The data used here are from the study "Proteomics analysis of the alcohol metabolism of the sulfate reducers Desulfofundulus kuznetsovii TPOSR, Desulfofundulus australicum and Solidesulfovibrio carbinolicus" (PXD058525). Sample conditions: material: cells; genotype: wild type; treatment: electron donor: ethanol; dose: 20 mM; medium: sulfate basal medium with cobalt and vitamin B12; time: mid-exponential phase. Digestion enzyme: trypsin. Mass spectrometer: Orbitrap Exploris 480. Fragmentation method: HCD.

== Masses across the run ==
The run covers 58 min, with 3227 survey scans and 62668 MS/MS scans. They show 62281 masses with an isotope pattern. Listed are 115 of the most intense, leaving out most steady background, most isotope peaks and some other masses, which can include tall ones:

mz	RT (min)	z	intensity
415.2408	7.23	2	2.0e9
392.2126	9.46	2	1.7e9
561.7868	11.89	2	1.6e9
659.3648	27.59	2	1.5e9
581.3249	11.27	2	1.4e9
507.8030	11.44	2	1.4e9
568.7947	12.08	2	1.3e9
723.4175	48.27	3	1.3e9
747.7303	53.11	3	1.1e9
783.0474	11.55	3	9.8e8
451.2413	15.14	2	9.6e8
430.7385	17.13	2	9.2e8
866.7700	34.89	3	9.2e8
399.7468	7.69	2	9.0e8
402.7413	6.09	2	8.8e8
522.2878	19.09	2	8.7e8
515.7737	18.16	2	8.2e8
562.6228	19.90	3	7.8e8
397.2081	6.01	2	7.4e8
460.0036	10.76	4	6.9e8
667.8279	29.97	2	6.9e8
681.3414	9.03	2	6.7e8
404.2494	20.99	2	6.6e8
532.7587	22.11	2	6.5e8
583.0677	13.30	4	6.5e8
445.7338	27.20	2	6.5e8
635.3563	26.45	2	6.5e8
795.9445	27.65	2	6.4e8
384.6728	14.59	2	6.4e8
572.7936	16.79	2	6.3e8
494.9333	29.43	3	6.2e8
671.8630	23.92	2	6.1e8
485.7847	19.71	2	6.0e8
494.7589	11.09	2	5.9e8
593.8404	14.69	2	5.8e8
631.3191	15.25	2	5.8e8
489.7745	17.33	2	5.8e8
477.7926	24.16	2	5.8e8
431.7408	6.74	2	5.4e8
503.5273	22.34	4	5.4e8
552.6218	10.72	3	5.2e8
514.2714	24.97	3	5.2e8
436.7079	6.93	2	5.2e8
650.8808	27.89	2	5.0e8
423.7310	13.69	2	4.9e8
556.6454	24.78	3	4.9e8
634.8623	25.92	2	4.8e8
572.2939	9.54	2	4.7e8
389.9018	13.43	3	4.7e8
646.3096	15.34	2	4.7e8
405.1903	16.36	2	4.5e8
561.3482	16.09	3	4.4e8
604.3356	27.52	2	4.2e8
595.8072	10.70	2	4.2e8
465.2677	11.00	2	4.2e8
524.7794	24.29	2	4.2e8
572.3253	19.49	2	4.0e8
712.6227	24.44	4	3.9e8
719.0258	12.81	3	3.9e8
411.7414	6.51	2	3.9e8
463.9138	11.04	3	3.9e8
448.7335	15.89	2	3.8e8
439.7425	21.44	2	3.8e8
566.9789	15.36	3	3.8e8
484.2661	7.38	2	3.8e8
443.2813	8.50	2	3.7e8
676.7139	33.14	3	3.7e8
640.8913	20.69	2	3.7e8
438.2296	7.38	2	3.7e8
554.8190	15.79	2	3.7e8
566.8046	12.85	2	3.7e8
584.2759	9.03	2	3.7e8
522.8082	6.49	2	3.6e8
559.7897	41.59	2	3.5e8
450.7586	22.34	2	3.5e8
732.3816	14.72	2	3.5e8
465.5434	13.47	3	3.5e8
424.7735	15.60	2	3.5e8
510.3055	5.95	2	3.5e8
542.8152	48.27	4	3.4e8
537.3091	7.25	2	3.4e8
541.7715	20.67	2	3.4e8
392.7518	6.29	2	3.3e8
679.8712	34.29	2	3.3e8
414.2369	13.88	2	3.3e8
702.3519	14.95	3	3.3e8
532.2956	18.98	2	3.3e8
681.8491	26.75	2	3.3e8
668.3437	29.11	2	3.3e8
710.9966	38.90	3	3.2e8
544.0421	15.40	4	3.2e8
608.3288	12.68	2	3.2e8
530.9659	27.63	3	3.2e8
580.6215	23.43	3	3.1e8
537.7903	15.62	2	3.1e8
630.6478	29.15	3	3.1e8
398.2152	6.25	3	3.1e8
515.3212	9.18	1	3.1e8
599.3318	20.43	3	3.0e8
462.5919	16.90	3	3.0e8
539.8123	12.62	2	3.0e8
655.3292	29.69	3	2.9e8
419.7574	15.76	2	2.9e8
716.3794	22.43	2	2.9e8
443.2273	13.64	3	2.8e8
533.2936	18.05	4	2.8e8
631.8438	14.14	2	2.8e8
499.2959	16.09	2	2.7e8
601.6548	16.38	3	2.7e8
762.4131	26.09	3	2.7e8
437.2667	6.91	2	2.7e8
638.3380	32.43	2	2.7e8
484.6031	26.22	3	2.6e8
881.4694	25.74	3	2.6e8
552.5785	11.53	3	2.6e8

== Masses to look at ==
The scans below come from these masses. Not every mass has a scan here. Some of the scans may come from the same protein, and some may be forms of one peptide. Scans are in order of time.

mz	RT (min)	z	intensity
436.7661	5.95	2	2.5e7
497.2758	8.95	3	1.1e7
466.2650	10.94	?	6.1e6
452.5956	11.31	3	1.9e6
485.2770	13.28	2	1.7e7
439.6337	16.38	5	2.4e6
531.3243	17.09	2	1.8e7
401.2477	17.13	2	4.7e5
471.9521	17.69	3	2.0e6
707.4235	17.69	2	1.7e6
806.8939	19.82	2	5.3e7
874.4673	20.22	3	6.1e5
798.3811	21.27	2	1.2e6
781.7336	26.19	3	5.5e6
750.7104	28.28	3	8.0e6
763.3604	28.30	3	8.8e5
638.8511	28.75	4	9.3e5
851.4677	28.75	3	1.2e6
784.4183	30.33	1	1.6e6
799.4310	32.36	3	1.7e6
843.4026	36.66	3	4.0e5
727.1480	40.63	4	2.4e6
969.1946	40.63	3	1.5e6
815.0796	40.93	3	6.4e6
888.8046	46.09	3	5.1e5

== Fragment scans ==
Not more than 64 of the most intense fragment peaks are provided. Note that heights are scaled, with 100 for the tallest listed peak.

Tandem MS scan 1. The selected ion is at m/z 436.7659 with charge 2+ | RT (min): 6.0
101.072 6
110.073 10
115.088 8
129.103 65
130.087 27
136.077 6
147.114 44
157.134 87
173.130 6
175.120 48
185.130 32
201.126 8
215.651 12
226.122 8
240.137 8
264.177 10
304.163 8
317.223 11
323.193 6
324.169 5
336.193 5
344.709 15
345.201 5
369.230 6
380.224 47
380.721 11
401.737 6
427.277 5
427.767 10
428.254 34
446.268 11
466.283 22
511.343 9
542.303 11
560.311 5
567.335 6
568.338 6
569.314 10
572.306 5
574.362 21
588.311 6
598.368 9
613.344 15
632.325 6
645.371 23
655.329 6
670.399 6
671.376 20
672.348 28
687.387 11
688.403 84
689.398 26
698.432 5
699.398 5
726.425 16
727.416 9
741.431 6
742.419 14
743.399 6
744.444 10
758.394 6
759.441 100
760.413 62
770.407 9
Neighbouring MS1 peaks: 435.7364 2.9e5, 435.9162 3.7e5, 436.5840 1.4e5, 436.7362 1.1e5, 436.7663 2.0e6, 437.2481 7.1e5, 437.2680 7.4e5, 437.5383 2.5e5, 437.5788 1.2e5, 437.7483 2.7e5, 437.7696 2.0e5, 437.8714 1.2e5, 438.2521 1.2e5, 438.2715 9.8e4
Sequence: LANKEGLK
Match confidence: high, 99%
Protein: Branched-chain amino acid ABC transporter substrate-binding protein (C3Y92_19645, A0A4P6HPU2, Solidesulfovibrio carbinolicus)
Ion assignments:
129.103  y1-H2O
130.087  y1-NH3
147.114  y1
157.134  a2
185.130  b2
317.223  y3
336.193  y6-NH3(2+)
344.709  y6(2+)
380.224  y7(2+)
427.277  b4
427.767  precursor-H2O(2+)
428.254  precursor-NH3(2+)
446.268  y4
574.362  y5
613.344  b6
670.399  y6-H2O
671.376  y6-NH3
688.403  y6
726.425  b7
741.431  y7-H2O
742.419  y7-NH3
759.441  y7

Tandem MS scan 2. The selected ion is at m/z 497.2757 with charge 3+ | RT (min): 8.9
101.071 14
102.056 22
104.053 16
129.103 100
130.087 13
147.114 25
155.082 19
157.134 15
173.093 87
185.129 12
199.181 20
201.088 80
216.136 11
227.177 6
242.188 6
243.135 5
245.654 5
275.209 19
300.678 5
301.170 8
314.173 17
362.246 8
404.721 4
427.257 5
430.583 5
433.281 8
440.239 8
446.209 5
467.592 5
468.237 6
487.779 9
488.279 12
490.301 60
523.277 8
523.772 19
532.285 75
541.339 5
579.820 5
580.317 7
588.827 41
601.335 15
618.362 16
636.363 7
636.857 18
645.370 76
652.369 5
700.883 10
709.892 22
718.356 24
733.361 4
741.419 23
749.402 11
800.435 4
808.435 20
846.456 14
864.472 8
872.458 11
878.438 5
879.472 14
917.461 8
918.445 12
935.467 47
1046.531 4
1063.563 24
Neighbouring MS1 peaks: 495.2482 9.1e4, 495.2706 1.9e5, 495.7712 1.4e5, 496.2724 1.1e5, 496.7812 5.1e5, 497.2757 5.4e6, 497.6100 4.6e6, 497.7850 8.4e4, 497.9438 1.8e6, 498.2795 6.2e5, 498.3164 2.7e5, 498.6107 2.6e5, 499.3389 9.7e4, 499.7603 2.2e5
Sequence: AELIKGEMQGASKK
Match confidence: high, 99%
Protein: Branched-chain amino acid ABC transporter substrate-binding protein (C3Y92_19645, A0A4P6HPU2, Solidesulfovibrio carbinolicus)
Ion assignments:
101.071  immonium Q
102.056  immonium E
104.053  immonium M
129.103  y1-H2O
130.087  y1-NH3
147.114  y1
173.093  a2
199.181  LI-CO internal
201.088  b2
216.136  SK internal
227.177  LI internal
242.188  IK internal
243.135  EL internal
245.654  y5(2+)
275.209  y2
300.678  y6-H2O(2+)
301.170  y6-NH3(2+)
314.173  b3
362.246  y3
427.257  b4
430.583  y12(3+)
433.281  y4
446.209  KGEM internal
468.237  y9(2+)
490.301  y5
523.277  y10-H2O(2+)
523.772  y10-NH3(2+)
532.285  y10(2+)
579.820  y11-H2O(2+)
580.317  y11-NH3(2+)
588.827  y11(2+)
601.335  y6-NH3
618.362  y6
636.363  y12-H2O(2+)
636.857  y12-NH3(2+)
645.370  y12(2+)
700.883  y13-H2O(2+)
709.892  y13(2+)
741.419  b7
749.402  y7
872.458  b8
878.438  y8
917.461  y9-H2O
918.445  y9-NH3
935.467  y9
1046.531  y10-NH3
1063.563  y10

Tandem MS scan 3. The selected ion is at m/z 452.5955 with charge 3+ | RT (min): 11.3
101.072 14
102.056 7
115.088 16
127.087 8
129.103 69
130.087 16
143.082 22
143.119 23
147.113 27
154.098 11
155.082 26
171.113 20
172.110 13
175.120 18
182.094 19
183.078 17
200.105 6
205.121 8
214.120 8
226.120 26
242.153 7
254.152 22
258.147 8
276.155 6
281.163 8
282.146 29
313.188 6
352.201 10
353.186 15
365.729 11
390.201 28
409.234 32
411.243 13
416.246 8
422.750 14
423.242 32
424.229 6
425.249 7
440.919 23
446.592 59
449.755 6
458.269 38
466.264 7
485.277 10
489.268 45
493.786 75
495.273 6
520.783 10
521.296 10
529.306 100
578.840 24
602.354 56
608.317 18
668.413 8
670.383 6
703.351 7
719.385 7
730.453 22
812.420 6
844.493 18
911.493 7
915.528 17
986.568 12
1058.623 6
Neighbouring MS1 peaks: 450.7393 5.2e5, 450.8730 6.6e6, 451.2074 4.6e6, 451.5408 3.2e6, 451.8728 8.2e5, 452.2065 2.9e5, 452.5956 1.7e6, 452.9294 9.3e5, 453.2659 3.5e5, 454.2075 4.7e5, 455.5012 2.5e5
Sequence: QAVAAANKLVNEK
Match confidence: high, 99%
Protein: Branched-chain amino acid ABC transporter substrate-binding protein (C3Y92_19645, A0A4P6HPU2, Solidesulfovibrio carbinolicus)
Ion assignments:
101.072  a1
102.056  immonium E
115.088  AA-CO internal
129.103  y1-H2O
130.087  y1-NH3
143.082  AA internal
143.119  AV-CO internal
147.113  y1
171.113  AV internal
172.110  a2
182.094  b2-H2O
183.078  b2-NH3
200.105  b2
214.120  VN internal
242.153  AVA internal
258.147  y2-H2O
276.155  y2
281.163  b3-H2O
282.146  b3-NH3
313.188  AVAA internal
352.201  b4-H2O
353.186  b4-NH3
365.729  y6(2+)
390.201  y3
422.750  y7(2+)
423.242  b5-H2O
425.249  b9-H2O(2+)
446.592  precursor-H2O(3+)
449.755  y8-NH3(2+)
458.269  y8(2+)
485.277  y9-NH3(2+)
489.268  y4
493.786  y9(2+)
529.306  y10(2+)
578.840  y11(2+)
602.354  y5
608.317  b7-H2O
730.453  y6
844.493  y7
915.528  y8
986.568  y9

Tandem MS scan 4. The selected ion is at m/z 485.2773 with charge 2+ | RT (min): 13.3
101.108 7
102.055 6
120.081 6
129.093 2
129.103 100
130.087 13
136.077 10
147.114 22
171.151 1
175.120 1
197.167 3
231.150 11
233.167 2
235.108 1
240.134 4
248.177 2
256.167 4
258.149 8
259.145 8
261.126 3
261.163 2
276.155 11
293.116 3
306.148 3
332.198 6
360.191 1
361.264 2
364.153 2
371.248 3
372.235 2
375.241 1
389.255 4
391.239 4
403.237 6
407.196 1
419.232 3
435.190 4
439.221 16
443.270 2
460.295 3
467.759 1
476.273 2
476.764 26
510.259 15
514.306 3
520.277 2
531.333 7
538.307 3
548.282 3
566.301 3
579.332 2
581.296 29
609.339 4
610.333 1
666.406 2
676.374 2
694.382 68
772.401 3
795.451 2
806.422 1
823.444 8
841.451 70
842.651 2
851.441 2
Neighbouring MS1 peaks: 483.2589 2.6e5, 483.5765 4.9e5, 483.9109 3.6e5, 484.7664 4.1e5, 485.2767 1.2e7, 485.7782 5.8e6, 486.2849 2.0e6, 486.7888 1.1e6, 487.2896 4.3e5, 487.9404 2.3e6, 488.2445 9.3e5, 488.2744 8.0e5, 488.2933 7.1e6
Sequence: KFLAAYEK
Match confidence: high, 99%
Protein: Branched-chain amino acid ABC transporter substrate-binding protein (C3Y92_19645, A0A4P6HPU2, Solidesulfovibrio carbinolicus)
Ion assignments:
101.108  a1
102.055  immonium E
120.081  immonium F
129.103  y1-H2O
130.087  y1-NH3
136.077  immonium Y
147.114  y1
233.167  FL-CO internal
235.108  AY internal
248.177  a2
256.167  LAA internal
258.149  y2-H2O
259.145  b2-NH3
261.163  FL internal
276.155  y2
293.116  YE internal
306.148  AAY internal
332.198  FLA internal
361.264  a3
364.153  AYE internal
371.248  b3-H2O
372.235  b3-NH3
389.255  b3
403.237  FLAA internal
419.232  LAAY internal
435.190  AAYE internal
439.221  y3
443.270  b4-NH3
460.295  b4
476.273  precursor-H2O(2+)
476.764  precursor-NH3(2+)
510.259  y4
514.306  b5-NH3
531.333  b5
581.296  y5
694.382  y6
806.422  b7-NH3
823.444  b7
841.451  y7

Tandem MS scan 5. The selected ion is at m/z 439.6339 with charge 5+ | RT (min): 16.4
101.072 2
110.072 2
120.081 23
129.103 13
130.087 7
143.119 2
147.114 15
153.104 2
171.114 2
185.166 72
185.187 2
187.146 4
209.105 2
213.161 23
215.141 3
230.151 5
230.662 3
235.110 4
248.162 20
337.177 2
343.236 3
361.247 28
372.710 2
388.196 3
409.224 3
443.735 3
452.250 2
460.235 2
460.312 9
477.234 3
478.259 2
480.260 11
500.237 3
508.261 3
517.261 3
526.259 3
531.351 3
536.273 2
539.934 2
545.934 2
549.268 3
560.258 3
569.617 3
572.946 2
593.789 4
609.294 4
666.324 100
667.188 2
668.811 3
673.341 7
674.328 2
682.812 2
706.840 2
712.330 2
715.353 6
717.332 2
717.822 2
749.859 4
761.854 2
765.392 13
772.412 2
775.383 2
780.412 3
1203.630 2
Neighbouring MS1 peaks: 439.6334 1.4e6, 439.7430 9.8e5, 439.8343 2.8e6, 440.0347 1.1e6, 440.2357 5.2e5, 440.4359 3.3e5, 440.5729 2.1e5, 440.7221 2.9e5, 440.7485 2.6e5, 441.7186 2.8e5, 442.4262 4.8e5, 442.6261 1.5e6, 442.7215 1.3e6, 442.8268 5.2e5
Sequence: VIAHDHVNQGDKDFSAVLTK
Match confidence: high, 99%
Protein: Branched-chain amino acid ABC transporter substrate-binding protein (C3Y92_19645, A0A4P6HPU2, Solidesulfovibrio carbinolicus)
Ion assignments:
101.072  immonium Q
110.072  immonium H
120.081  immonium F
129.103  y1-H2O
130.087  y1-NH3
143.119  AV-CO internal
147.114  y1
171.114  AV internal
185.166  a2
187.146  LT-CO internal
209.105  AH internal
213.161  b2
215.141  LT internal
230.151  y2-H2O
230.662  y4(2+)
235.110  FS internal
248.162  y2
337.177  b6(2+)
343.236  y3-H2O
361.247  y3
443.735  b8(2+)
460.312  y4
477.234  b13(3+)
526.259  b14(3+)
531.351  y5
536.273  b10(2+)
593.789  b11(2+)
673.341  b6
706.840  b13-NH3(2+)
715.353  b13(2+)
772.412  b7
Probable co-eluting peptide: LVGEAFSR, 2+, precursor 439.74. Ions: y3 409.224, y4 480.260, y6 666.324, y7 765.392

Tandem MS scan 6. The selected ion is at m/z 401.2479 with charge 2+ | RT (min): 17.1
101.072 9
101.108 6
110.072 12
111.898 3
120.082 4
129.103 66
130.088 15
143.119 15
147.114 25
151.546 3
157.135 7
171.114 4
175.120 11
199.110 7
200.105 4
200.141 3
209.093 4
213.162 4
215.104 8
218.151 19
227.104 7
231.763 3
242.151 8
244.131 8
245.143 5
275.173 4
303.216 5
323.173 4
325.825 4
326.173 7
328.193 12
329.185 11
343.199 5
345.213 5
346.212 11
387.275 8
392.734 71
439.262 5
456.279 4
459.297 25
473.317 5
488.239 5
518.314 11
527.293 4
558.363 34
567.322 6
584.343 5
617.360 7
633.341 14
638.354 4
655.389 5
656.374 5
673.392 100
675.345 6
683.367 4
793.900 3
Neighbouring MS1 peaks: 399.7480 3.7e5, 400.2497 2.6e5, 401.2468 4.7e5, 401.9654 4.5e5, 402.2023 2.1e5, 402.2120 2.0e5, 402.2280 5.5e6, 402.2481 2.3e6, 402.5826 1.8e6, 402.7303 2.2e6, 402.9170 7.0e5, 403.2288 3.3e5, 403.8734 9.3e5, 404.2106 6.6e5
Sequence: KDVLQAK
Match confidence: high, 99%
Protein: Branched-chain amino acid ABC transporter substrate-binding protein (C3Y92_19645, A0A4P6HPU2, Solidesulfovibrio carbinolicus)
Ion assignments:
101.072  immonium Q
101.108  a1
129.103  y1-H2O
130.088  y1-NH3
147.114  y1
200.105  QA internal
200.141  y2-H2O
213.162  VL internal
215.104  DV internal
218.151  y2
227.104  b2-NH3
242.151  LQ internal
244.131  b2
326.173  b3-NH3
328.193  b6(2+)
329.185  y3-NH3
343.199  b3
346.212  y3
392.734  precursor-NH3(2+)
439.262  b4-NH3
456.279  b4
459.297  y4
558.363  y5
567.322  b5-NH3
584.343  b5
638.354  b6-NH3
655.389  b6
656.374  y6-NH3
673.392  y6

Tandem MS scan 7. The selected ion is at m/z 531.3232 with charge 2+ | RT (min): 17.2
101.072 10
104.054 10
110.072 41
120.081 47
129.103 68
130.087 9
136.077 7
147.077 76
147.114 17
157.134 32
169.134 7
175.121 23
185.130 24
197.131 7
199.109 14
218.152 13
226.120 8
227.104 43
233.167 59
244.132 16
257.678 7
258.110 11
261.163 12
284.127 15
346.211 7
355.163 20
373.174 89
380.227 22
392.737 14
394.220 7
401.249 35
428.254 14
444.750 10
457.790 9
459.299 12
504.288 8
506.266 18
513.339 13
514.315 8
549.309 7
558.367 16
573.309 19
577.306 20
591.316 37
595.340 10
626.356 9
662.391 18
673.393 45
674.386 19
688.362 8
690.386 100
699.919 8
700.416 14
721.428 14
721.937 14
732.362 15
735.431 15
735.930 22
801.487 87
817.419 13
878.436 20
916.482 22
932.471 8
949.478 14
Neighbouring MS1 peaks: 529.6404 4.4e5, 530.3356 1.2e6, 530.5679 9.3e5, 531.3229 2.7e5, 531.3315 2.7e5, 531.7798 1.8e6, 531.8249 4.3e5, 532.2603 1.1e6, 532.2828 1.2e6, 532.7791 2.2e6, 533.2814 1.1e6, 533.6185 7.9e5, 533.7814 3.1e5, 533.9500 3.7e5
Compared with scan 6, the neutral mass is about 260.15 Da heavier. The peaks in common include scan 6's y1, y2, y3, y4, y5 and y6. Shifted by that mass: that scan's b2 to 504.288 (b4 here).
Sequence: FIKDVLQAK
Match confidence: high, 99%
Protein: Branched-chain amino acid ABC transporter substrate-binding protein (C3Y92_19645, A0A4P6HPU2, Solidesulfovibrio carbinolicus)
Ion assignments:
101.072  immonium Q
120.081  immonium F
129.103  y1-H2O
130.087  y1-NH3
147.114  y1
218.152  y2
233.167  a2
244.132  b4-NH3(2+)
261.163  b2
346.211  y3
392.737  y7-NH3(2+)
401.249  y7(2+)
457.790  y8(2+)
459.299  y4
504.288  b4
558.367  y5
673.393  y6
801.487  y7
Probable co-eluting peptide: LADKYVPEGA, 2+, precursor 531.78. Ions: y2 147.077, b2 185.130, y4 373.174, b4 428.254, b5 591.316, b6 690.386, y8 878.436, b8 916.482, y9 949.478

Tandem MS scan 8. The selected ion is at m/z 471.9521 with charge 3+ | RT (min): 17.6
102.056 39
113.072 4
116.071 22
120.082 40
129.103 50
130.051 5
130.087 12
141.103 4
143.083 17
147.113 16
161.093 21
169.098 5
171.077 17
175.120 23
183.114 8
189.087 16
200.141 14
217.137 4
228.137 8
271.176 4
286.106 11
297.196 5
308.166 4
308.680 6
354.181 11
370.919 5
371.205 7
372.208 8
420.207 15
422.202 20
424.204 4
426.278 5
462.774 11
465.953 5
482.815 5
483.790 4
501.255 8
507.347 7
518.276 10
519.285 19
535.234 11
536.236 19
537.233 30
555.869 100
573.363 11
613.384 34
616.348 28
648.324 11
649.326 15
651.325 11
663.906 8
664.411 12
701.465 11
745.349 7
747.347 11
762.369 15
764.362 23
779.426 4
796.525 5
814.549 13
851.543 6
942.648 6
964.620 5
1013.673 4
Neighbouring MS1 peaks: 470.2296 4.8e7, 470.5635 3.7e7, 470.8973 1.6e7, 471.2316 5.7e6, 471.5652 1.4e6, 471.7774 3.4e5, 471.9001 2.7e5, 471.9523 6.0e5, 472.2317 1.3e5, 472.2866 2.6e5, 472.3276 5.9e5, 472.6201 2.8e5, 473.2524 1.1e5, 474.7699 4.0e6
Sequence: STDPAKIKAELIK
Match confidence: high, 99%
Protein: Branched-chain amino acid ABC transporter substrate-binding protein (C3Y92_19645, A0A4P6HPU2, Solidesulfovibrio carbinolicus)
Ion assignments:
102.056  immonium E
129.103  y1-H2O
130.087  y1-NH3
147.113  y1
161.093  a2
171.077  b2-H2O
189.087  b2
286.106  b3-H2O
297.196  PAK internal
465.953  precursor-H2O(3+)
507.347  y9(2+)
555.869  y10(2+)
573.363  y5
613.384  y11(2+)
663.906  y12(2+)
664.411  y12(2+)+i
701.465  y6
796.525  y7-H2O
814.549  y7
942.648  y8
1013.673  y9

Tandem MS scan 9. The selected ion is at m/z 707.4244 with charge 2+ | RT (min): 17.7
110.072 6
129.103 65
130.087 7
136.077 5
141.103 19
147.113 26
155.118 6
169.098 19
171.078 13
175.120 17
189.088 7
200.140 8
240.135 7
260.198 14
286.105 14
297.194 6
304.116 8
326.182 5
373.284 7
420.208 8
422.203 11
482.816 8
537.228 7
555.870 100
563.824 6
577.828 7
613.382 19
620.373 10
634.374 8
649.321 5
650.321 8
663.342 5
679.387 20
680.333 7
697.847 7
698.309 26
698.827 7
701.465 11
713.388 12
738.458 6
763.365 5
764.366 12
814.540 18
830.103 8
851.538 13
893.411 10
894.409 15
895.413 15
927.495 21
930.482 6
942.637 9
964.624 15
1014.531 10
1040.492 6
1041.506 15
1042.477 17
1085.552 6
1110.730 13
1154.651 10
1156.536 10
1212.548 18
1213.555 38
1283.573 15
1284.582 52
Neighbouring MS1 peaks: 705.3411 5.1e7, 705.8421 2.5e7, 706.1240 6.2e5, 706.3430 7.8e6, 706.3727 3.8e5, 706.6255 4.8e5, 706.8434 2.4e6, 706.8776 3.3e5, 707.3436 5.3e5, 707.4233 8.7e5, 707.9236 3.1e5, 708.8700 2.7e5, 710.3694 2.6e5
Same neutral mass as scan 8, in a different charge state and at about the same time. Shared peaks include scan 8's b2, y1, y6, y7, y8, y10(2+) and y11(2+).
Sequence: STDPAKIKAELIK
Match confidence: high, 99%
Protein: Branched-chain amino acid ABC transporter substrate-binding protein (C3Y92_19645, A0A4P6HPU2, Solidesulfovibrio carbinolicus)
Ion assignments:
129.103  y1-H2O
130.087  y1-NH3
147.113  y1
171.078  b2-H2O
189.088  b2
260.198  y2
286.105  b3-H2O
297.194  PAK internal
304.116  b3
373.284  y3
555.870  y10(2+)
577.828  b11(2+)
613.382  y11(2+)
634.374  b12(2+)
701.465  y6
713.388  b7
814.540  y7
942.637  y8
1110.730  y10
1154.651  b11

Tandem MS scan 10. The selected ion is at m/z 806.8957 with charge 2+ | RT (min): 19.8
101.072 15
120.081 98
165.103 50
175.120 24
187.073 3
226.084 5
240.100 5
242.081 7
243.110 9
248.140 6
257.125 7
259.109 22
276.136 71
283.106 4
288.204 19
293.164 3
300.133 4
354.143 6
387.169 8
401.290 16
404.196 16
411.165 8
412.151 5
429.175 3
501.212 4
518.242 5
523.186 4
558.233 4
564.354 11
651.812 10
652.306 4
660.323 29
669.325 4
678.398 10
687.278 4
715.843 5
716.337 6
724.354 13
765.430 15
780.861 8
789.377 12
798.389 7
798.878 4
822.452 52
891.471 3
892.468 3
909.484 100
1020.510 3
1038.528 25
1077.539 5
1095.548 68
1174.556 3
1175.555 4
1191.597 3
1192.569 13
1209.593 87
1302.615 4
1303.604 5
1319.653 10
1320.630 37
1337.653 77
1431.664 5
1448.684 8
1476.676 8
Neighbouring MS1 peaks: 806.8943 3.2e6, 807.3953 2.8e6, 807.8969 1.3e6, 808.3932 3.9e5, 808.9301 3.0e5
Sequence: FQQNGESGSNYIIR
Match confidence: high, 99%
Protein: Branched-chain amino acid ABC transporter substrate-binding protein (C3Y92_19645, A0A4P6HPU2, Solidesulfovibrio carbinolicus)
Ion assignments:
101.072  immonium Q
120.081  immonium F
175.120  y1
187.073  GE internal
243.110  QN internal
248.140  a2
257.125  QQ internal
259.109  b2-NH3
276.136  b2
288.204  y2
300.133  QNG internal
387.169  b3-NH3
401.290  y3
404.196  b3
429.175  QNGE internal
501.212  b4-NH3
518.242  b4
558.233  b5-NH3
564.354  y4
660.323  y12-H2O(2+)
669.325  y12(2+)
678.398  y5
687.278  b6-NH3
724.354  y13-H2O(2+)
765.430  y6
798.389  precursor-NH3(2+)
822.452  y7
891.471  y8-H2O
892.468  y8-H2O+i
909.484  y8
1020.510  y9-H2O
1038.528  y9
1077.539  y10-H2O
1095.548  y10
1192.569  y11-NH3
1209.593  y11
1319.653  y12-H2O
1320.630  y12-NH3
1337.653  y12
1448.684  y13-NH3

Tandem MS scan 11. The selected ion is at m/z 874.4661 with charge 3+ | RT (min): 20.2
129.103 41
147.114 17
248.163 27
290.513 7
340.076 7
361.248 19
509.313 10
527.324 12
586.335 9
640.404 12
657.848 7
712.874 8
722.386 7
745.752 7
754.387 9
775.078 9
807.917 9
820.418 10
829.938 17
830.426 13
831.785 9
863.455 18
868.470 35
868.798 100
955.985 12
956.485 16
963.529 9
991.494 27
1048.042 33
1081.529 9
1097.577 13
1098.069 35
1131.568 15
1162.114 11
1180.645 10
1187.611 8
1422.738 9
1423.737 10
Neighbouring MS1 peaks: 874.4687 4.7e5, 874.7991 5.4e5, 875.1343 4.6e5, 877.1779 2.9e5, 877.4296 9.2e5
Relative to scan 5, the neutral mass is about 427.24 Da heavier. Recurring here: that scan's y1, y2 and y3. Moved by the same mass: scan 5's b2 to 640.404 (b6 here).
Sequence: EGLKVIAHDHVNQGDKDFSAVLTK
Match confidence: fairly high, 90%
Protein: Branched-chain amino acid ABC transporter substrate-binding protein (C3Y92_19645, A0A4P6HPU2, Solidesulfovibrio carbinolicus)
Ion assignments:
129.103  y1-H2O
147.114  y1
248.163  y2
361.248  y3
509.313  b5-H2O
527.324  b5
640.404  b6
712.874  b13-NH3(2+)
829.938  y15(2+)
863.455  y8-NH3
868.470  precursor-H2O(3+)
868.798  precursor-NH3(3+)
955.985  y17(2+)
956.485  y17(2+)+i
963.529  b9
991.494  y18(2+)
1048.042  y19(2+)
1097.577  y20(2+)
1098.069  y20(2+)+i
1180.645  y11
1187.611  b22(2+)
1422.738  y13
1423.737  y13+i

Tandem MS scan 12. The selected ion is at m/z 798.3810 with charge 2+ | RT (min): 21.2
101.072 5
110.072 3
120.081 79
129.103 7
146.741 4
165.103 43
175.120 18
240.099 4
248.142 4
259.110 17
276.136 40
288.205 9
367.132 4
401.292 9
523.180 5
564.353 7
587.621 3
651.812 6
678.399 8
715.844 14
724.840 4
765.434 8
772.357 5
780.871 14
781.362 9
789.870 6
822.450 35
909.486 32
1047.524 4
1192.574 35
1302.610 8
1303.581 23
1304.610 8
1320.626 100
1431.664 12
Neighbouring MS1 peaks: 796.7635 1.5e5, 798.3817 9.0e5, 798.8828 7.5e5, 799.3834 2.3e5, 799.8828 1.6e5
Relative to scan 10, this peptide measures about 17.03 Da lighter. Shared peaks include scan 10's y1, y2, y3, y4, y5, y6, y7 and y8. Moved by the same mass: that scan's y11 to 1192.574, y12 to 1320.626.
Sequence: FQQN[Ammonia-loss]GESGSNYIIR
Match confidence: medium, 70%
Protein: Branched-chain amino acid ABC transporter substrate-binding protein (C3Y92_19645, A0A4P6HPU2, Solidesulfovibrio carbinolicus), if the peptide is right
Ion assignments:
101.072  immonium Q
120.081  immonium F
175.120  y1
248.142  a2
259.110  b2-NH3
276.136  b2
288.205  y2
401.292  y3
564.353  y4
651.812  y12-H2O(2+)
678.399  y5
715.844  y13-H2O(2+)
724.840  y13(2+)
765.434  y6
789.870  precursor-NH3(2+)
822.450  y7
909.486  y8
1192.574  y11
1302.610  y12-H2O
1303.581  y12-NH3
1320.626  y12
1431.664  y13-NH3

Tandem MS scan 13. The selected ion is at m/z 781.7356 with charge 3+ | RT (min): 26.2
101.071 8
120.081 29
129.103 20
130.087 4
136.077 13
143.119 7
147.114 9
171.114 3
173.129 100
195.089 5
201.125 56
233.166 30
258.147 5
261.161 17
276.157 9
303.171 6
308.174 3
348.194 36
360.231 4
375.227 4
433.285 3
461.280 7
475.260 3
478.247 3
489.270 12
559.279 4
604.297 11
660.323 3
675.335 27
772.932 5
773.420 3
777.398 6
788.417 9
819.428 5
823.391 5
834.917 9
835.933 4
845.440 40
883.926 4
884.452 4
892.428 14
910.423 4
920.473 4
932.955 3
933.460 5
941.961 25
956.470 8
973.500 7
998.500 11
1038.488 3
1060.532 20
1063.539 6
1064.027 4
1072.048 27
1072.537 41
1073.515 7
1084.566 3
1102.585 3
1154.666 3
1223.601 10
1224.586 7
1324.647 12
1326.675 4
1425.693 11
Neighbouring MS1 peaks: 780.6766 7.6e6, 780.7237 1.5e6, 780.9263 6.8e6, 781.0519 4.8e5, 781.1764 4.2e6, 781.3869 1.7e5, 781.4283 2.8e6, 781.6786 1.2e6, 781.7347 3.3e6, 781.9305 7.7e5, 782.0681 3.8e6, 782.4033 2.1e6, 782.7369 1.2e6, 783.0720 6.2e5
Sequence: TVFIVDDKTTYSQGLADNVEK
Match confidence: high, 99%
Protein: Branched-chain amino acid ABC transporter substrate-binding protein (C3Y92_19645, A0A4P6HPU2, Solidesulfovibrio carbinolicus)
Ion assignments:
101.071  immonium Q
120.081  immonium F
129.103  y1-H2O
130.087  y1-NH3
136.077  immonium Y
143.119  GL-CO internal
147.114  y1
171.114  GL internal
173.129  a2
201.125  b2
233.166  FI-CO internal
258.147  y2-H2O
261.161  FI internal
276.157  y2
348.194  b3
360.231  VFI internal
375.227  y3
433.285  a4
461.280  b4
475.260  FIVD internal
478.247  y9-H2O(2+)
489.270  y4
604.297  y5
675.335  y6
777.398  y14(2+)
788.417  y7
845.440  y8
892.428  y16(2+)
932.955  y17-H2O(2+)
933.460  y17-H2O(2+)+i
941.961  y17(2+)
956.470  y9-NH3
973.500  y9
998.500  y18(2+)
1060.532  y10
1102.585  b10-H2O
1223.601  y11
1324.647  y12
1425.693  y13

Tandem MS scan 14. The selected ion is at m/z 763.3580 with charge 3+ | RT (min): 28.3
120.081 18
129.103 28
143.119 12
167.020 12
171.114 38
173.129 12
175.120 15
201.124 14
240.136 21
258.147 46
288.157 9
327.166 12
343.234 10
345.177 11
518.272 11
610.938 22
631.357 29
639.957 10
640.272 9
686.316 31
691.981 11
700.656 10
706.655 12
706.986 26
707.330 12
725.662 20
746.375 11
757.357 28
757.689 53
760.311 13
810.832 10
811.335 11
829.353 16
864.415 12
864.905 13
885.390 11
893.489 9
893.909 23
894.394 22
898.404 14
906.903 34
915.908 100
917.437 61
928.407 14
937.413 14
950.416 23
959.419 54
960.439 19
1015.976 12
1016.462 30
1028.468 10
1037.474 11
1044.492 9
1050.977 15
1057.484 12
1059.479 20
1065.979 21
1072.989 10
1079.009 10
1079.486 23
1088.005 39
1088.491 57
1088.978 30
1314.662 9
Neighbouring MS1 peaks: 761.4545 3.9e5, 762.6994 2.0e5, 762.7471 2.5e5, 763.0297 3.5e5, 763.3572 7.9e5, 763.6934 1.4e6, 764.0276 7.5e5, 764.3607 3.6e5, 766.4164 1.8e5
Sequence: IGSLSPLTGSYAADGNDIANGTR with a calcium ion in place of two protons (+37.947 Da) (unlocalised)
Match confidence: fairly high, 90%
Protein: Branched-chain amino acid ABC transporter substrate-binding protein (C3Y92_19645, A0A4P6HPU2, Solidesulfovibrio carbinolicus)
Ion assignments:
143.119  a2
171.114  b2
173.129  SL-CO internal
175.120  y1
201.124  SL internal
240.136  b3-H2O
258.147  b3
288.157  SLS internal
345.177  GSLS internal
518.272  y5
631.357  y6
706.655  y21(3+)
706.986  y21(3+)+i
725.662  y22(3+)
746.375  y7
757.357  precursor-H2O(3+)
757.689  precursor-NH3(3+)
760.311  y15(2+)
810.832  y16(2+)
811.335  y16(2+)+i
906.903  y18-H2O(2+)
915.908  y18(2+)
917.437  y9
950.416  y19-H2O(2+)
959.419  y19(2+)
1015.976  y20(2+)
1050.977  y21-NH3(2+)
1059.479  y21(2+)
1079.486  y22-NH3(2+)
1088.005  y22(2+)

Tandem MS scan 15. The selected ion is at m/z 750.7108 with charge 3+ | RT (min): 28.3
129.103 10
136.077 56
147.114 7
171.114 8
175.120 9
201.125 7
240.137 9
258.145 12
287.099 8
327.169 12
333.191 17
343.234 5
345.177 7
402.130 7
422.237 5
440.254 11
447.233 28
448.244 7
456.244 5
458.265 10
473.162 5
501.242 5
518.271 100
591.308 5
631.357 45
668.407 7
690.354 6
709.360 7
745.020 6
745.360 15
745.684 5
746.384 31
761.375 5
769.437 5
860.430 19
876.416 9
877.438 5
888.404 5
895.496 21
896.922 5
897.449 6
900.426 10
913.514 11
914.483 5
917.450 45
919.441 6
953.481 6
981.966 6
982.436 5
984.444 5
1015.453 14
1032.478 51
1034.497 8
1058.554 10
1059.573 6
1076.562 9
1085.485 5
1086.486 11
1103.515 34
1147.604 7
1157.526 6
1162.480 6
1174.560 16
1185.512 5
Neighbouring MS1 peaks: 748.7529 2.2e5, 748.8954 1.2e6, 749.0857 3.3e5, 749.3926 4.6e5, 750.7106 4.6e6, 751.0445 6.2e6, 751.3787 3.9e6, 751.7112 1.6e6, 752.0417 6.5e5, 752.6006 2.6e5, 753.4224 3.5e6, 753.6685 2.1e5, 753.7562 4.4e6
Against scan 14, the neutral mass is about 37.94 Da lighter. The peaks in common include that scan's b2, b3, y1, y5, y6, y7 and y9. Shifted by that mass, divided by the ion's charge: scan 14's y18(2+) to 896.922.
Sequence: IGSLSPLTGSYAADGNDIANGTR
Match confidence: fairly high, 95%
Protein: Branched-chain amino acid ABC transporter substrate-binding protein (C3Y92_19645, A0A4P6HPU2, Solidesulfovibrio carbinolicus)
Ion assignments:
136.077  immonium Y
171.114  b2
175.120  y1
201.125  SL internal
240.137  b3-H2O
258.145  b3
287.099  DGN internal
333.191  y3
345.177  GSLS internal
402.130  DGND internal
440.254  b5-H2O
447.233  y4
458.265  b5
501.242  y5-NH3
518.271  y5
631.357  y6
668.407  b7
746.384  y7
860.430  y8
895.496  b10-H2O
896.922  y18(2+)
900.426  y9-NH3
913.514  b10
917.450  y9
1015.453  y10-NH3
1032.478  y10
1058.554  b11-H2O
1076.562  b11
1086.486  y11-NH3
1103.515  y11
1147.604  b12
1157.526  y12-NH3
1174.560  y12

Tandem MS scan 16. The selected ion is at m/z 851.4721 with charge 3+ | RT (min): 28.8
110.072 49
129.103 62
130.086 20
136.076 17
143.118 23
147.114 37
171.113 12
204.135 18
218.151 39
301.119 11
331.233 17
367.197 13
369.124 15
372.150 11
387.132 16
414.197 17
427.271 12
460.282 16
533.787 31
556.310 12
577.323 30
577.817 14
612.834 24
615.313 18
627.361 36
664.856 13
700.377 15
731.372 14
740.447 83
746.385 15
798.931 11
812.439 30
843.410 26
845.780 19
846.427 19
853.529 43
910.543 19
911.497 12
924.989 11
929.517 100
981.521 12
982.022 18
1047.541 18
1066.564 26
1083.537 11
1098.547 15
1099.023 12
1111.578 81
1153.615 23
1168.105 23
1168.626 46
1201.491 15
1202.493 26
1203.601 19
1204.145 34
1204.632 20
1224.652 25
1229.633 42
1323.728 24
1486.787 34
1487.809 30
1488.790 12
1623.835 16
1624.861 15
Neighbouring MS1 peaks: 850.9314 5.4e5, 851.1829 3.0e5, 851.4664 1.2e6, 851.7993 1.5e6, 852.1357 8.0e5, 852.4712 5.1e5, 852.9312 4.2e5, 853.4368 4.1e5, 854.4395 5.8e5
Sequence: RAGVTAAIIGQDAVYHPQLMEIAK
Match confidence: fairly high, 90%
Protein: Branched-chain amino acid ABC transporter substrate-binding protein (C3Y92_19645, A0A4P6HPU2, Solidesulfovibrio carbinolicus)
Ion assignments:
110.072  immonium H
129.103  y1-H2O
130.086  y1-NH3
136.076  immonium Y
143.118  IG-CO internal
147.114  y1
171.113  IG internal
218.151  y2
331.233  y3
372.150  GQDA internal
414.197  IGQD internal
427.271  b9(2+)
460.282  y4
533.787  y9(2+)
556.310  b6
577.323  b12(2+)
612.834  b13(2+)
615.313  y10(2+)
627.361  b7
664.856  y11(2+)
700.377  y12(2+)
740.447  b8
812.439  b16(2+)
845.780  precursor-NH3(3+)
853.529  b9
910.543  b10
911.497  y8-H2O
924.989  b18(2+)
929.517  y8
981.521  b19(2+)
982.022  b19(2+)+i
1066.564  y9
1111.578  b21(2+)
1153.615  b12
1168.105  b22(2+)
1224.652  b13
1229.633  y10
1323.728  b14
1486.787  b15
1623.835  b16

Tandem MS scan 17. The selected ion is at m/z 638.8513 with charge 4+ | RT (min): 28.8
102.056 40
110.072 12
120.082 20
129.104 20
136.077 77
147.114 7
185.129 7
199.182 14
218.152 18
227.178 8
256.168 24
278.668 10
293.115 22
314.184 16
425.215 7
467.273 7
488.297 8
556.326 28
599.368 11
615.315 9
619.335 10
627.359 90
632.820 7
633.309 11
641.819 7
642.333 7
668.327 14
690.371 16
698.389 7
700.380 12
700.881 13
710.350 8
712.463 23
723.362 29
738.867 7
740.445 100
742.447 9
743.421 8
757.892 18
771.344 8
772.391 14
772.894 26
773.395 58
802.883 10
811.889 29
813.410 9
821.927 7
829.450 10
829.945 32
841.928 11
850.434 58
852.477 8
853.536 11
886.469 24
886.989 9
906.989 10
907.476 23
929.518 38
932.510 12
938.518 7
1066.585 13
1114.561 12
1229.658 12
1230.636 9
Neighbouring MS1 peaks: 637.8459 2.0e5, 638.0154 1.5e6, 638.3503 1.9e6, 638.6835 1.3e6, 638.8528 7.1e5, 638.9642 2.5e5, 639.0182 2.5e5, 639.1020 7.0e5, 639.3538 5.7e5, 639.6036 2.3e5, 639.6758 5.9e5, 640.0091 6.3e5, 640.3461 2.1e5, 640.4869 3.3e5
The same neutral mass as scan 16, at another charge and at about the same time. Shared peaks include scan 16's b9, y1, y2, y8, y9, y10, y10(2+) and y12(2+).
Sequence: RAGVTAAIIGQDAVYHPQLMEIAK
Match confidence: high, 99%
Protein: Branched-chain amino acid ABC transporter substrate-binding protein (C3Y92_19645, A0A4P6HPU2, Solidesulfovibrio carbinolicus)
Ion assignments:
102.056  immonium E
110.072  immonium H
129.104  y1-H2O
136.077  immonium Y
147.114  y1
185.129  AI internal
199.182  II-CO internal
218.152  y2
227.178  II internal
256.168  AAI internal
278.668  b6(2+)
314.184  b7(2+)
467.273  b5-H2O
556.326  b6
599.368  a7
615.315  y10(2+)
627.359  b7
698.389  b20(3+)
700.380  y12(2+)
700.881  y12(2+)+i
740.445  b8
757.892  y13(2+)
813.410  y14-NH3(2+)
821.927  y14(2+)
841.928  y15-NH3(2+)
850.434  y15(2+)
853.536  b9
906.989  y16(2+)
929.518  y8
1066.585  y9
1229.658  y10
Probable co-eluting peptide: RWLTAEEVELAMGQKR, 3+, precursor 639.68. Ions: y4 488.297, y5 619.335, y8 932.510, b9 1114.561

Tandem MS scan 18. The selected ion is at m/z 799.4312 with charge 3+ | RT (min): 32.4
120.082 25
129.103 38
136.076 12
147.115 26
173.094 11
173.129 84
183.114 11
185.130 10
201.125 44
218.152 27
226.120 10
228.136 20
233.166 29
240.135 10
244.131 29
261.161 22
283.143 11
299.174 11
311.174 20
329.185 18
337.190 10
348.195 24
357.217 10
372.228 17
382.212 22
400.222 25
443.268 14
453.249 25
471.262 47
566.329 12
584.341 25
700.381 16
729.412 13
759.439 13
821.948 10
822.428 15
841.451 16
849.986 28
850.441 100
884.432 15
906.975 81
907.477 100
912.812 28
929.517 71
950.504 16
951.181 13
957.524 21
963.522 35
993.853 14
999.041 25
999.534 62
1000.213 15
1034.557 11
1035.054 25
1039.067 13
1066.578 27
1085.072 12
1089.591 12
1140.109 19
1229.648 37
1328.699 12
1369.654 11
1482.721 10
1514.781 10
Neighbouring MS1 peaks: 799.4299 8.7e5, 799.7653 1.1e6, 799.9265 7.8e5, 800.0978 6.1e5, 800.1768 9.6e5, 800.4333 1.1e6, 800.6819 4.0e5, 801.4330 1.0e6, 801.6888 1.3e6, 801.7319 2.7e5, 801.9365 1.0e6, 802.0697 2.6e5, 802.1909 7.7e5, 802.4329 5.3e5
Relative to scan 17, the neutral mass is about 156.10 Da lighter. The peaks in common include scan 17's y1, y2, y8, y9, y10, y12(2+), y15(2+) and y16(2+). Moved by the same mass: scan 17's b6 to 400.222 (b5 here), b7 to 471.262 (b6 here), b8 to 584.341 (b7 here).
Sequence: AGVTAAIIGQDAVYHPQLMEIAK
Match confidence: high, 99%
Protein: Branched-chain amino acid ABC transporter substrate-binding protein (C3Y92_19645, A0A4P6HPU2, Solidesulfovibrio carbinolicus)
Ion assignments:
129.103  y1-H2O
136.076  immonium Y
147.115  y1
173.094  TA internal
185.130  AI internal
201.125  y2-NH3
218.152  y2
226.120  PQ internal
228.136  b3
244.131  TAA internal
299.174  IGQ internal
311.174  b4-H2O
329.185  b4
357.217  TAAI internal
372.228  a5
382.212  b5-H2O
400.222  b5
443.268  a6
453.249  b6-H2O
471.262  b6
566.329  b7-H2O
584.341  b7
700.381  y12(2+)
850.441  y15(2+)
906.975  y16(2+)
907.477  y16(2+)+i
929.517  y8
963.522  y17(2+)
999.041  y18(2+)
1034.557  y19(2+)
1035.054  y19(2+)+i
1066.578  y9
1085.072  y20(2+)
1229.648  y10
1328.699  y11
1514.781  y13

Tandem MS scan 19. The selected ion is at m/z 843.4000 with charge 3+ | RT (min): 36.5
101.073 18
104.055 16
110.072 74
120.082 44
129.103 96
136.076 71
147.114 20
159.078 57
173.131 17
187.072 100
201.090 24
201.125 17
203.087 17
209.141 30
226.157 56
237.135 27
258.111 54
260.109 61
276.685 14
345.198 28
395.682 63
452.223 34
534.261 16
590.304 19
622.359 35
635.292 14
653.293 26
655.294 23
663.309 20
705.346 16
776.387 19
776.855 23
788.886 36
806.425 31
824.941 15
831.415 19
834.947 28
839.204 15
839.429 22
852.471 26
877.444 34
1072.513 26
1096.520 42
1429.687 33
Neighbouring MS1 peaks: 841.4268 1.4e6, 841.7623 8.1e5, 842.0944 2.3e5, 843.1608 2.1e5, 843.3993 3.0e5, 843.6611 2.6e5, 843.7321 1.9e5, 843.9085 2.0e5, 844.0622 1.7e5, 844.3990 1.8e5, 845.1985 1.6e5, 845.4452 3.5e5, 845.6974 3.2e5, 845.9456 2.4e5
Sequence: DAAEGMYLTFGYIDEETPSYKK
Match confidence: fairly high, 90%
Protein: Branched-chain amino acid ABC transporter substrate-binding protein (C3Y92_19645, A0A4P6HPU2, Solidesulfovibrio carbinolicus)
Ion assignments:
104.055  immonium M
120.082  immonium F
129.103  y1-H2O
136.076  immonium Y
147.114  y1
159.078  a2
187.072  b2
258.111  b3
622.359  y5
788.886  y13(2+)
1096.520  y9
1429.687  y12

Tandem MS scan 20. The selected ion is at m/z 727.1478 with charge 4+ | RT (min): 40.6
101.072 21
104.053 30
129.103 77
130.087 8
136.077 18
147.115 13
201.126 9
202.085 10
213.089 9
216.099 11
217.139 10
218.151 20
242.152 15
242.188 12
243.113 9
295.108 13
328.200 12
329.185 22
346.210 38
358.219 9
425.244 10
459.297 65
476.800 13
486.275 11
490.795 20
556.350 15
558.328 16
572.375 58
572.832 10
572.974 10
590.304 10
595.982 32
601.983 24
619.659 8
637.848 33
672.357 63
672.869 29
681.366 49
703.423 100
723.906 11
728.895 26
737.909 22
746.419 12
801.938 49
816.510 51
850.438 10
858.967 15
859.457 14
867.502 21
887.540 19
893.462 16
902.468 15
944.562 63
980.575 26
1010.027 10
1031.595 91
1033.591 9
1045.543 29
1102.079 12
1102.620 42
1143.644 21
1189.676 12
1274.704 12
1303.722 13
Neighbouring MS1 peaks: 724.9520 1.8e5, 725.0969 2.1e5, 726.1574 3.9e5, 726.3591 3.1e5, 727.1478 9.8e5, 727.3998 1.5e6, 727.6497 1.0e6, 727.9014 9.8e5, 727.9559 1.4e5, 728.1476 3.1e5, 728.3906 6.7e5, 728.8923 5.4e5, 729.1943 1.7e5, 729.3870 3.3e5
Sequence: IKDAKPDVLYMSLQNSASGALMLIQAK
Match confidence: high, 99%
Protein: Branched-chain amino acid ABC transporter substrate-binding protein (C3Y92_19645, A0A4P6HPU2, Solidesulfovibrio carbinolicus)
Ion assignments:
101.072  immonium Q
104.053  immonium M
129.103  y1-H2O
130.087  y1-NH3
136.077  immonium Y
147.115  y1
201.126  y2-NH3
202.085  NS internal
213.089  PD internal
216.099  ASG internal
218.151  y2
242.152  LQ internal
242.188  b2
243.113  QN internal
328.200  y3-H2O
329.185  y3-NH3
346.210  y3
358.219  LML internal
425.244  b8-H2O(2+)
459.297  y4
486.275  MLIQ internal
490.795  b9(2+)
556.350  b5
572.375  y5
572.974  b15(3+)
601.983  b16(3+)
637.848  b11(2+)
672.357  b12-H2O(2+)
681.366  b12(2+)
703.423  y6
728.895  b13-H2O(2+)
737.909  b13(2+)
801.938  b14(2+)
816.510  y7
850.438  b15-NH3(2+)
858.967  b15(2+)
867.502  b8
887.540  y8
893.462  b16-H2O(2+)
902.468  b16(2+)
944.562  y9
980.575  b9
1010.027  b19(2+)
1031.595  y10
1045.543  b20(2+)
1102.079  b21(2+)
1102.620  y11
1143.644  b10
1189.676  y12
1274.704  b11
1303.722  y13

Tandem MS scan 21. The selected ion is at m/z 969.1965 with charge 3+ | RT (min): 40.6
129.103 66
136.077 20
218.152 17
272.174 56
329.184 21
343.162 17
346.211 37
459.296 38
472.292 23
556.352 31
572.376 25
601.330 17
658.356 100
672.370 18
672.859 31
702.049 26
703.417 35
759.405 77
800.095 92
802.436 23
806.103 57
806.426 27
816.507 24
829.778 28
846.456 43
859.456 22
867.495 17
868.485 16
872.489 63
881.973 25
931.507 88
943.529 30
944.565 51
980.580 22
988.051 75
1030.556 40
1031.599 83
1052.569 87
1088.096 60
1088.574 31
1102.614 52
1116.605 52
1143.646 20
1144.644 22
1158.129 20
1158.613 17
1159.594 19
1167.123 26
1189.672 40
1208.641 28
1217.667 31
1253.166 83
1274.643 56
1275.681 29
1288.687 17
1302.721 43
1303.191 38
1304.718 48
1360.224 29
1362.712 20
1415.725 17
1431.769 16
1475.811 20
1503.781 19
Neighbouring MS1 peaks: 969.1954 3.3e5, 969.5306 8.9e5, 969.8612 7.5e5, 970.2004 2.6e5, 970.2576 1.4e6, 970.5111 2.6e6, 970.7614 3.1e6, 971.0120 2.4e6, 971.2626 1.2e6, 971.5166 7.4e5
The same neutral mass as scan 20, at another charge and at about the same time. The peaks in common include scan 20's y3, y4, y5, y6, y7, y9, y10 and y12.
Sequence: IKDAKPDVLYMSLQNSASGALMLIQAK
Match confidence: high, 99%
Protein: Branched-chain amino acid ABC transporter substrate-binding protein (C3Y92_19645, A0A4P6HPU2, Solidesulfovibrio carbinolicus)
Ion assignments:
129.103  y1-H2O
136.077  immonium Y
218.152  y2
329.184  y3-NH3
346.211  y3
459.296  y4
556.352  b5
572.376  y5
672.859  b12-NH3(2+)
703.417  y6
816.507  y7
867.495  b8
881.973  y17(2+)
944.565  y9
980.580  b9
1031.599  y10
1143.646  b10
1144.644  b10+i
1158.613  b22-H2O(2+)
1189.672  y12
1431.769  y14

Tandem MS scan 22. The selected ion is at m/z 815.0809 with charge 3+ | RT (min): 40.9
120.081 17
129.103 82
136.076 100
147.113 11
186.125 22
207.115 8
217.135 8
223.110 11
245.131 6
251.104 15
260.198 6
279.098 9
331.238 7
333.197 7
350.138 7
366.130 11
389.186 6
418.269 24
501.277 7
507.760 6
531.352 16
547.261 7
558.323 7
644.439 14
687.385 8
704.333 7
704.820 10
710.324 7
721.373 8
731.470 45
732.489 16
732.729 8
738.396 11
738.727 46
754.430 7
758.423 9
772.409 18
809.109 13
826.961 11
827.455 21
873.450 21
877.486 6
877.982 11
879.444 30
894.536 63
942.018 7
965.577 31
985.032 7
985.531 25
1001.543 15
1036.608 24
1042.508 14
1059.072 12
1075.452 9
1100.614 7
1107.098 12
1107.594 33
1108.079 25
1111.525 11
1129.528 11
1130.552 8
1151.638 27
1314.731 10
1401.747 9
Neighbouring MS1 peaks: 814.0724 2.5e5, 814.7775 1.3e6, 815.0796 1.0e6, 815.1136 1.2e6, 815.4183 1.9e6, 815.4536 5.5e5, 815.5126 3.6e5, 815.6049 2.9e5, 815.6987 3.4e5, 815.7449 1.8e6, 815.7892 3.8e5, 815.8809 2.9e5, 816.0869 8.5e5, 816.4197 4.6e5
Sequence: FGKPGAYSAYSYDAAYSLLSAIK
Match confidence: high, 99%
Protein: Branched-chain amino acid ABC transporter substrate-binding protein (C3Y92_19645, A0A4P6HPU2, Solidesulfovibrio carbinolicus)
Ion assignments:
120.081  immonium F
129.103  y1-H2O
136.076  immonium Y
147.113  y1
186.125  GK internal
207.115  b4-NH3(2+)
223.110  YS-CO internal
251.104  YS internal
260.198  y2
279.098  YD internal
331.238  y3
333.197  b3
350.138  YDA internal
366.130  SYD internal
389.186  PGAY internal
418.269  y4
531.352  y5
644.439  y6
704.333  b7-NH3
721.373  b7
731.470  y7
879.444  b9
894.536  y8
965.577  y9
1036.608  y10
1042.508  b10
1111.525  b11-H2O
1129.528  b11
1151.638  y11
1401.747  y13
Probable co-eluting peptide: KTPFSQTPAIEAAVKDAEAALAGR, 3+, precursor 814.78. Ions: y7 687.385, y8 758.423, y9 873.450, y10 1001.543, y11 1100.614

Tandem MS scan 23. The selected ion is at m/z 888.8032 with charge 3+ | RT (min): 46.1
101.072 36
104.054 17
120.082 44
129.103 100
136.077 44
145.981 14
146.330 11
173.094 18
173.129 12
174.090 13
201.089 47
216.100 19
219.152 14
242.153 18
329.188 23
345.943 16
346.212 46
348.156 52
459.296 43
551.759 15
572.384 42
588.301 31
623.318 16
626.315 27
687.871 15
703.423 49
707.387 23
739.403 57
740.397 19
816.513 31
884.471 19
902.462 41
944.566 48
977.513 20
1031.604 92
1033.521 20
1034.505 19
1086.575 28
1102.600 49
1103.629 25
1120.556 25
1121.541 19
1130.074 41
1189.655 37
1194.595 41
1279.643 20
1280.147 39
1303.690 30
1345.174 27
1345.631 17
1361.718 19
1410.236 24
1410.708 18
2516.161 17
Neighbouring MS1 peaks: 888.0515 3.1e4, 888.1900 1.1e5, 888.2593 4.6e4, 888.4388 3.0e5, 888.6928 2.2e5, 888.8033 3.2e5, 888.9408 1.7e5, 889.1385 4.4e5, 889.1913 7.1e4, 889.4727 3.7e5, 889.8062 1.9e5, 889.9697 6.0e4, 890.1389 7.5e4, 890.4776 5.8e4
Relative to scan 20, this peptide measures about 241.17 Da lighter. The peaks in common include that scan's y3, y4, y5, y6, y7, y9, y10 and y12. Shifted by that mass: that scan's b8 to 626.315 (b6 here), b9 to 739.403 (b7 here), b10 to 902.462 (b8 here), b11 to 1033.521 (b9 here).
Sequence: DAKPDVLYMSLQNSASGALMLIQAK
Match confidence: high, 99%
Protein: Branched-chain amino acid ABC transporter substrate-binding protein (C3Y92_19645, A0A4P6HPU2, Solidesulfovibrio carbinolicus)
Ion assignments:
101.072  immonium Q
104.054  immonium M
129.103  y1-H2O
136.077  immonium Y
216.100  ASG internal
242.153  LQ internal
329.188  y3-NH3
346.212  y3
459.296  y4
551.759  b10-H2O(2+)
572.384  y5
626.315  b6
703.423  y6
707.387  y14-H2O(2+)
739.403  b7
816.513  y7
884.471  b8-H2O
902.462  b8
944.566  y9
1031.604  y10
1033.521  b9
1120.556  b10
1189.655  y12
1303.690  y13

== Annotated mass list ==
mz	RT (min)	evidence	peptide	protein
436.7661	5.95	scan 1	LANKEGLK	Branched-chain amino acid ABC transporter substrate-binding protein (A0A4P6HPU2)
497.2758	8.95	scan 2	AELIKGEMQGASKK	Branched-chain amino acid ABC transporter substrate-binding protein (A0A4P6HPU2)
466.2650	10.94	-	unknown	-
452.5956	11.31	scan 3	QAVAAANKLVNEK	Branched-chain amino acid ABC transporter substrate-binding protein (A0A4P6HPU2)
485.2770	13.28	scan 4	KFLAAYEK	Branched-chain amino acid ABC transporter substrate-binding protein (A0A4P6HPU2)
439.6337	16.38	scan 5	VIAHDHVNQGDKDFSAVLTK	Branched-chain amino acid ABC transporter substrate-binding protein (A0A4P6HPU2)
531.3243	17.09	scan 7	FIKDVLQAK	Branched-chain amino acid ABC transporter substrate-binding protein (A0A4P6HPU2)
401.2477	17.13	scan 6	KDVLQAK	Branched-chain amino acid ABC transporter substrate-binding protein (A0A4P6HPU2)
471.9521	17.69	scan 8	STDPAKIKAELIK	Branched-chain amino acid ABC transporter substrate-binding protein (A0A4P6HPU2)
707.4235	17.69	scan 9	STDPAKIKAELIK	Branched-chain amino acid ABC transporter substrate-binding protein (A0A4P6HPU2)
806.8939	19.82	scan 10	FQQNGESGSNYIIR	Branched-chain amino acid ABC transporter substrate-binding protein (A0A4P6HPU2)
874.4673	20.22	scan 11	EGLKVIAHDHVNQGDKDFSAVLTK	Branched-chain amino acid ABC transporter substrate-binding protein (A0A4P6HPU2)
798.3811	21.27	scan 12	FQQN[Ammonia-loss]GESGSNYIIR (uncertain)	Branched-chain amino acid ABC transporter substrate-binding protein (A0A4P6HPU2), if the peptide is right
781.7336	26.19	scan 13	TVFIVDDKTTYSQGLADNVEK	Branched-chain amino acid ABC transporter substrate-binding protein (A0A4P6HPU2)
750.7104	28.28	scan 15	IGSLSPLTGSYAADGNDIANGTR	Branched-chain amino acid ABC transporter substrate-binding protein (A0A4P6HPU2)
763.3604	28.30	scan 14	IGSLSPLTGSYAADGNDIANGTR with a calcium ion in place of two protons (+37.947 Da); the site is not settled	Branched-chain amino acid ABC transporter substrate-binding protein (A0A4P6HPU2)
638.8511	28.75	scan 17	RAGVTAAIIGQDAVYHPQLMEIAK	Branched-chain amino acid ABC transporter substrate-binding protein (A0A4P6HPU2)
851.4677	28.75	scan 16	RAGVTAAIIGQDAVYHPQLMEIAK	Branched-chain amino acid ABC transporter substrate-binding protein (A0A4P6HPU2)
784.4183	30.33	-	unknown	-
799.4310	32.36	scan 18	AGVTAAIIGQDAVYHPQLMEIAK	Branched-chain amino acid ABC transporter substrate-binding protein (A0A4P6HPU2)
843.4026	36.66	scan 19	DAAEGMYLTFGYIDEETPSYKK	Branched-chain amino acid ABC transporter substrate-binding protein (A0A4P6HPU2)
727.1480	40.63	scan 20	IKDAKPDVLYMSLQNSASGALMLIQAK	Branched-chain amino acid ABC transporter substrate-binding protein (A0A4P6HPU2)
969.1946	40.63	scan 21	IKDAKPDVLYMSLQNSASGALMLIQAK	Branched-chain amino acid ABC transporter substrate-binding protein (A0A4P6HPU2)
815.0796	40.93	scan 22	FGKPGAYSAYSYDAAYSLLSAIK	Branched-chain amino acid ABC transporter substrate-binding protein (A0A4P6HPU2)
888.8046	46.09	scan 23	DAKPDVLYMSLQNSASGALMLIQAK	Branched-chain amino acid ABC transporter substrate-binding protein (A0A4P6HPU2)

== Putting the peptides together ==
- Scans 1, 2, 3, 4, 5, 6, 7, 8, 9, 10, 11, 13, 14, 15, 16, 17, 18, 19, 20, 21, 22 and 23: 18 peptides of Branched-chain amino acid ABC transporter substrate-binding protein (C3Y92_19645, A0A4P6HPU2, Solidesulfovibrio carbinolicus). These scans cover residues 27-49, 80-92, 154-314, 318-339 and 342-355 of its 374 residues. Scan 12 may belong here too.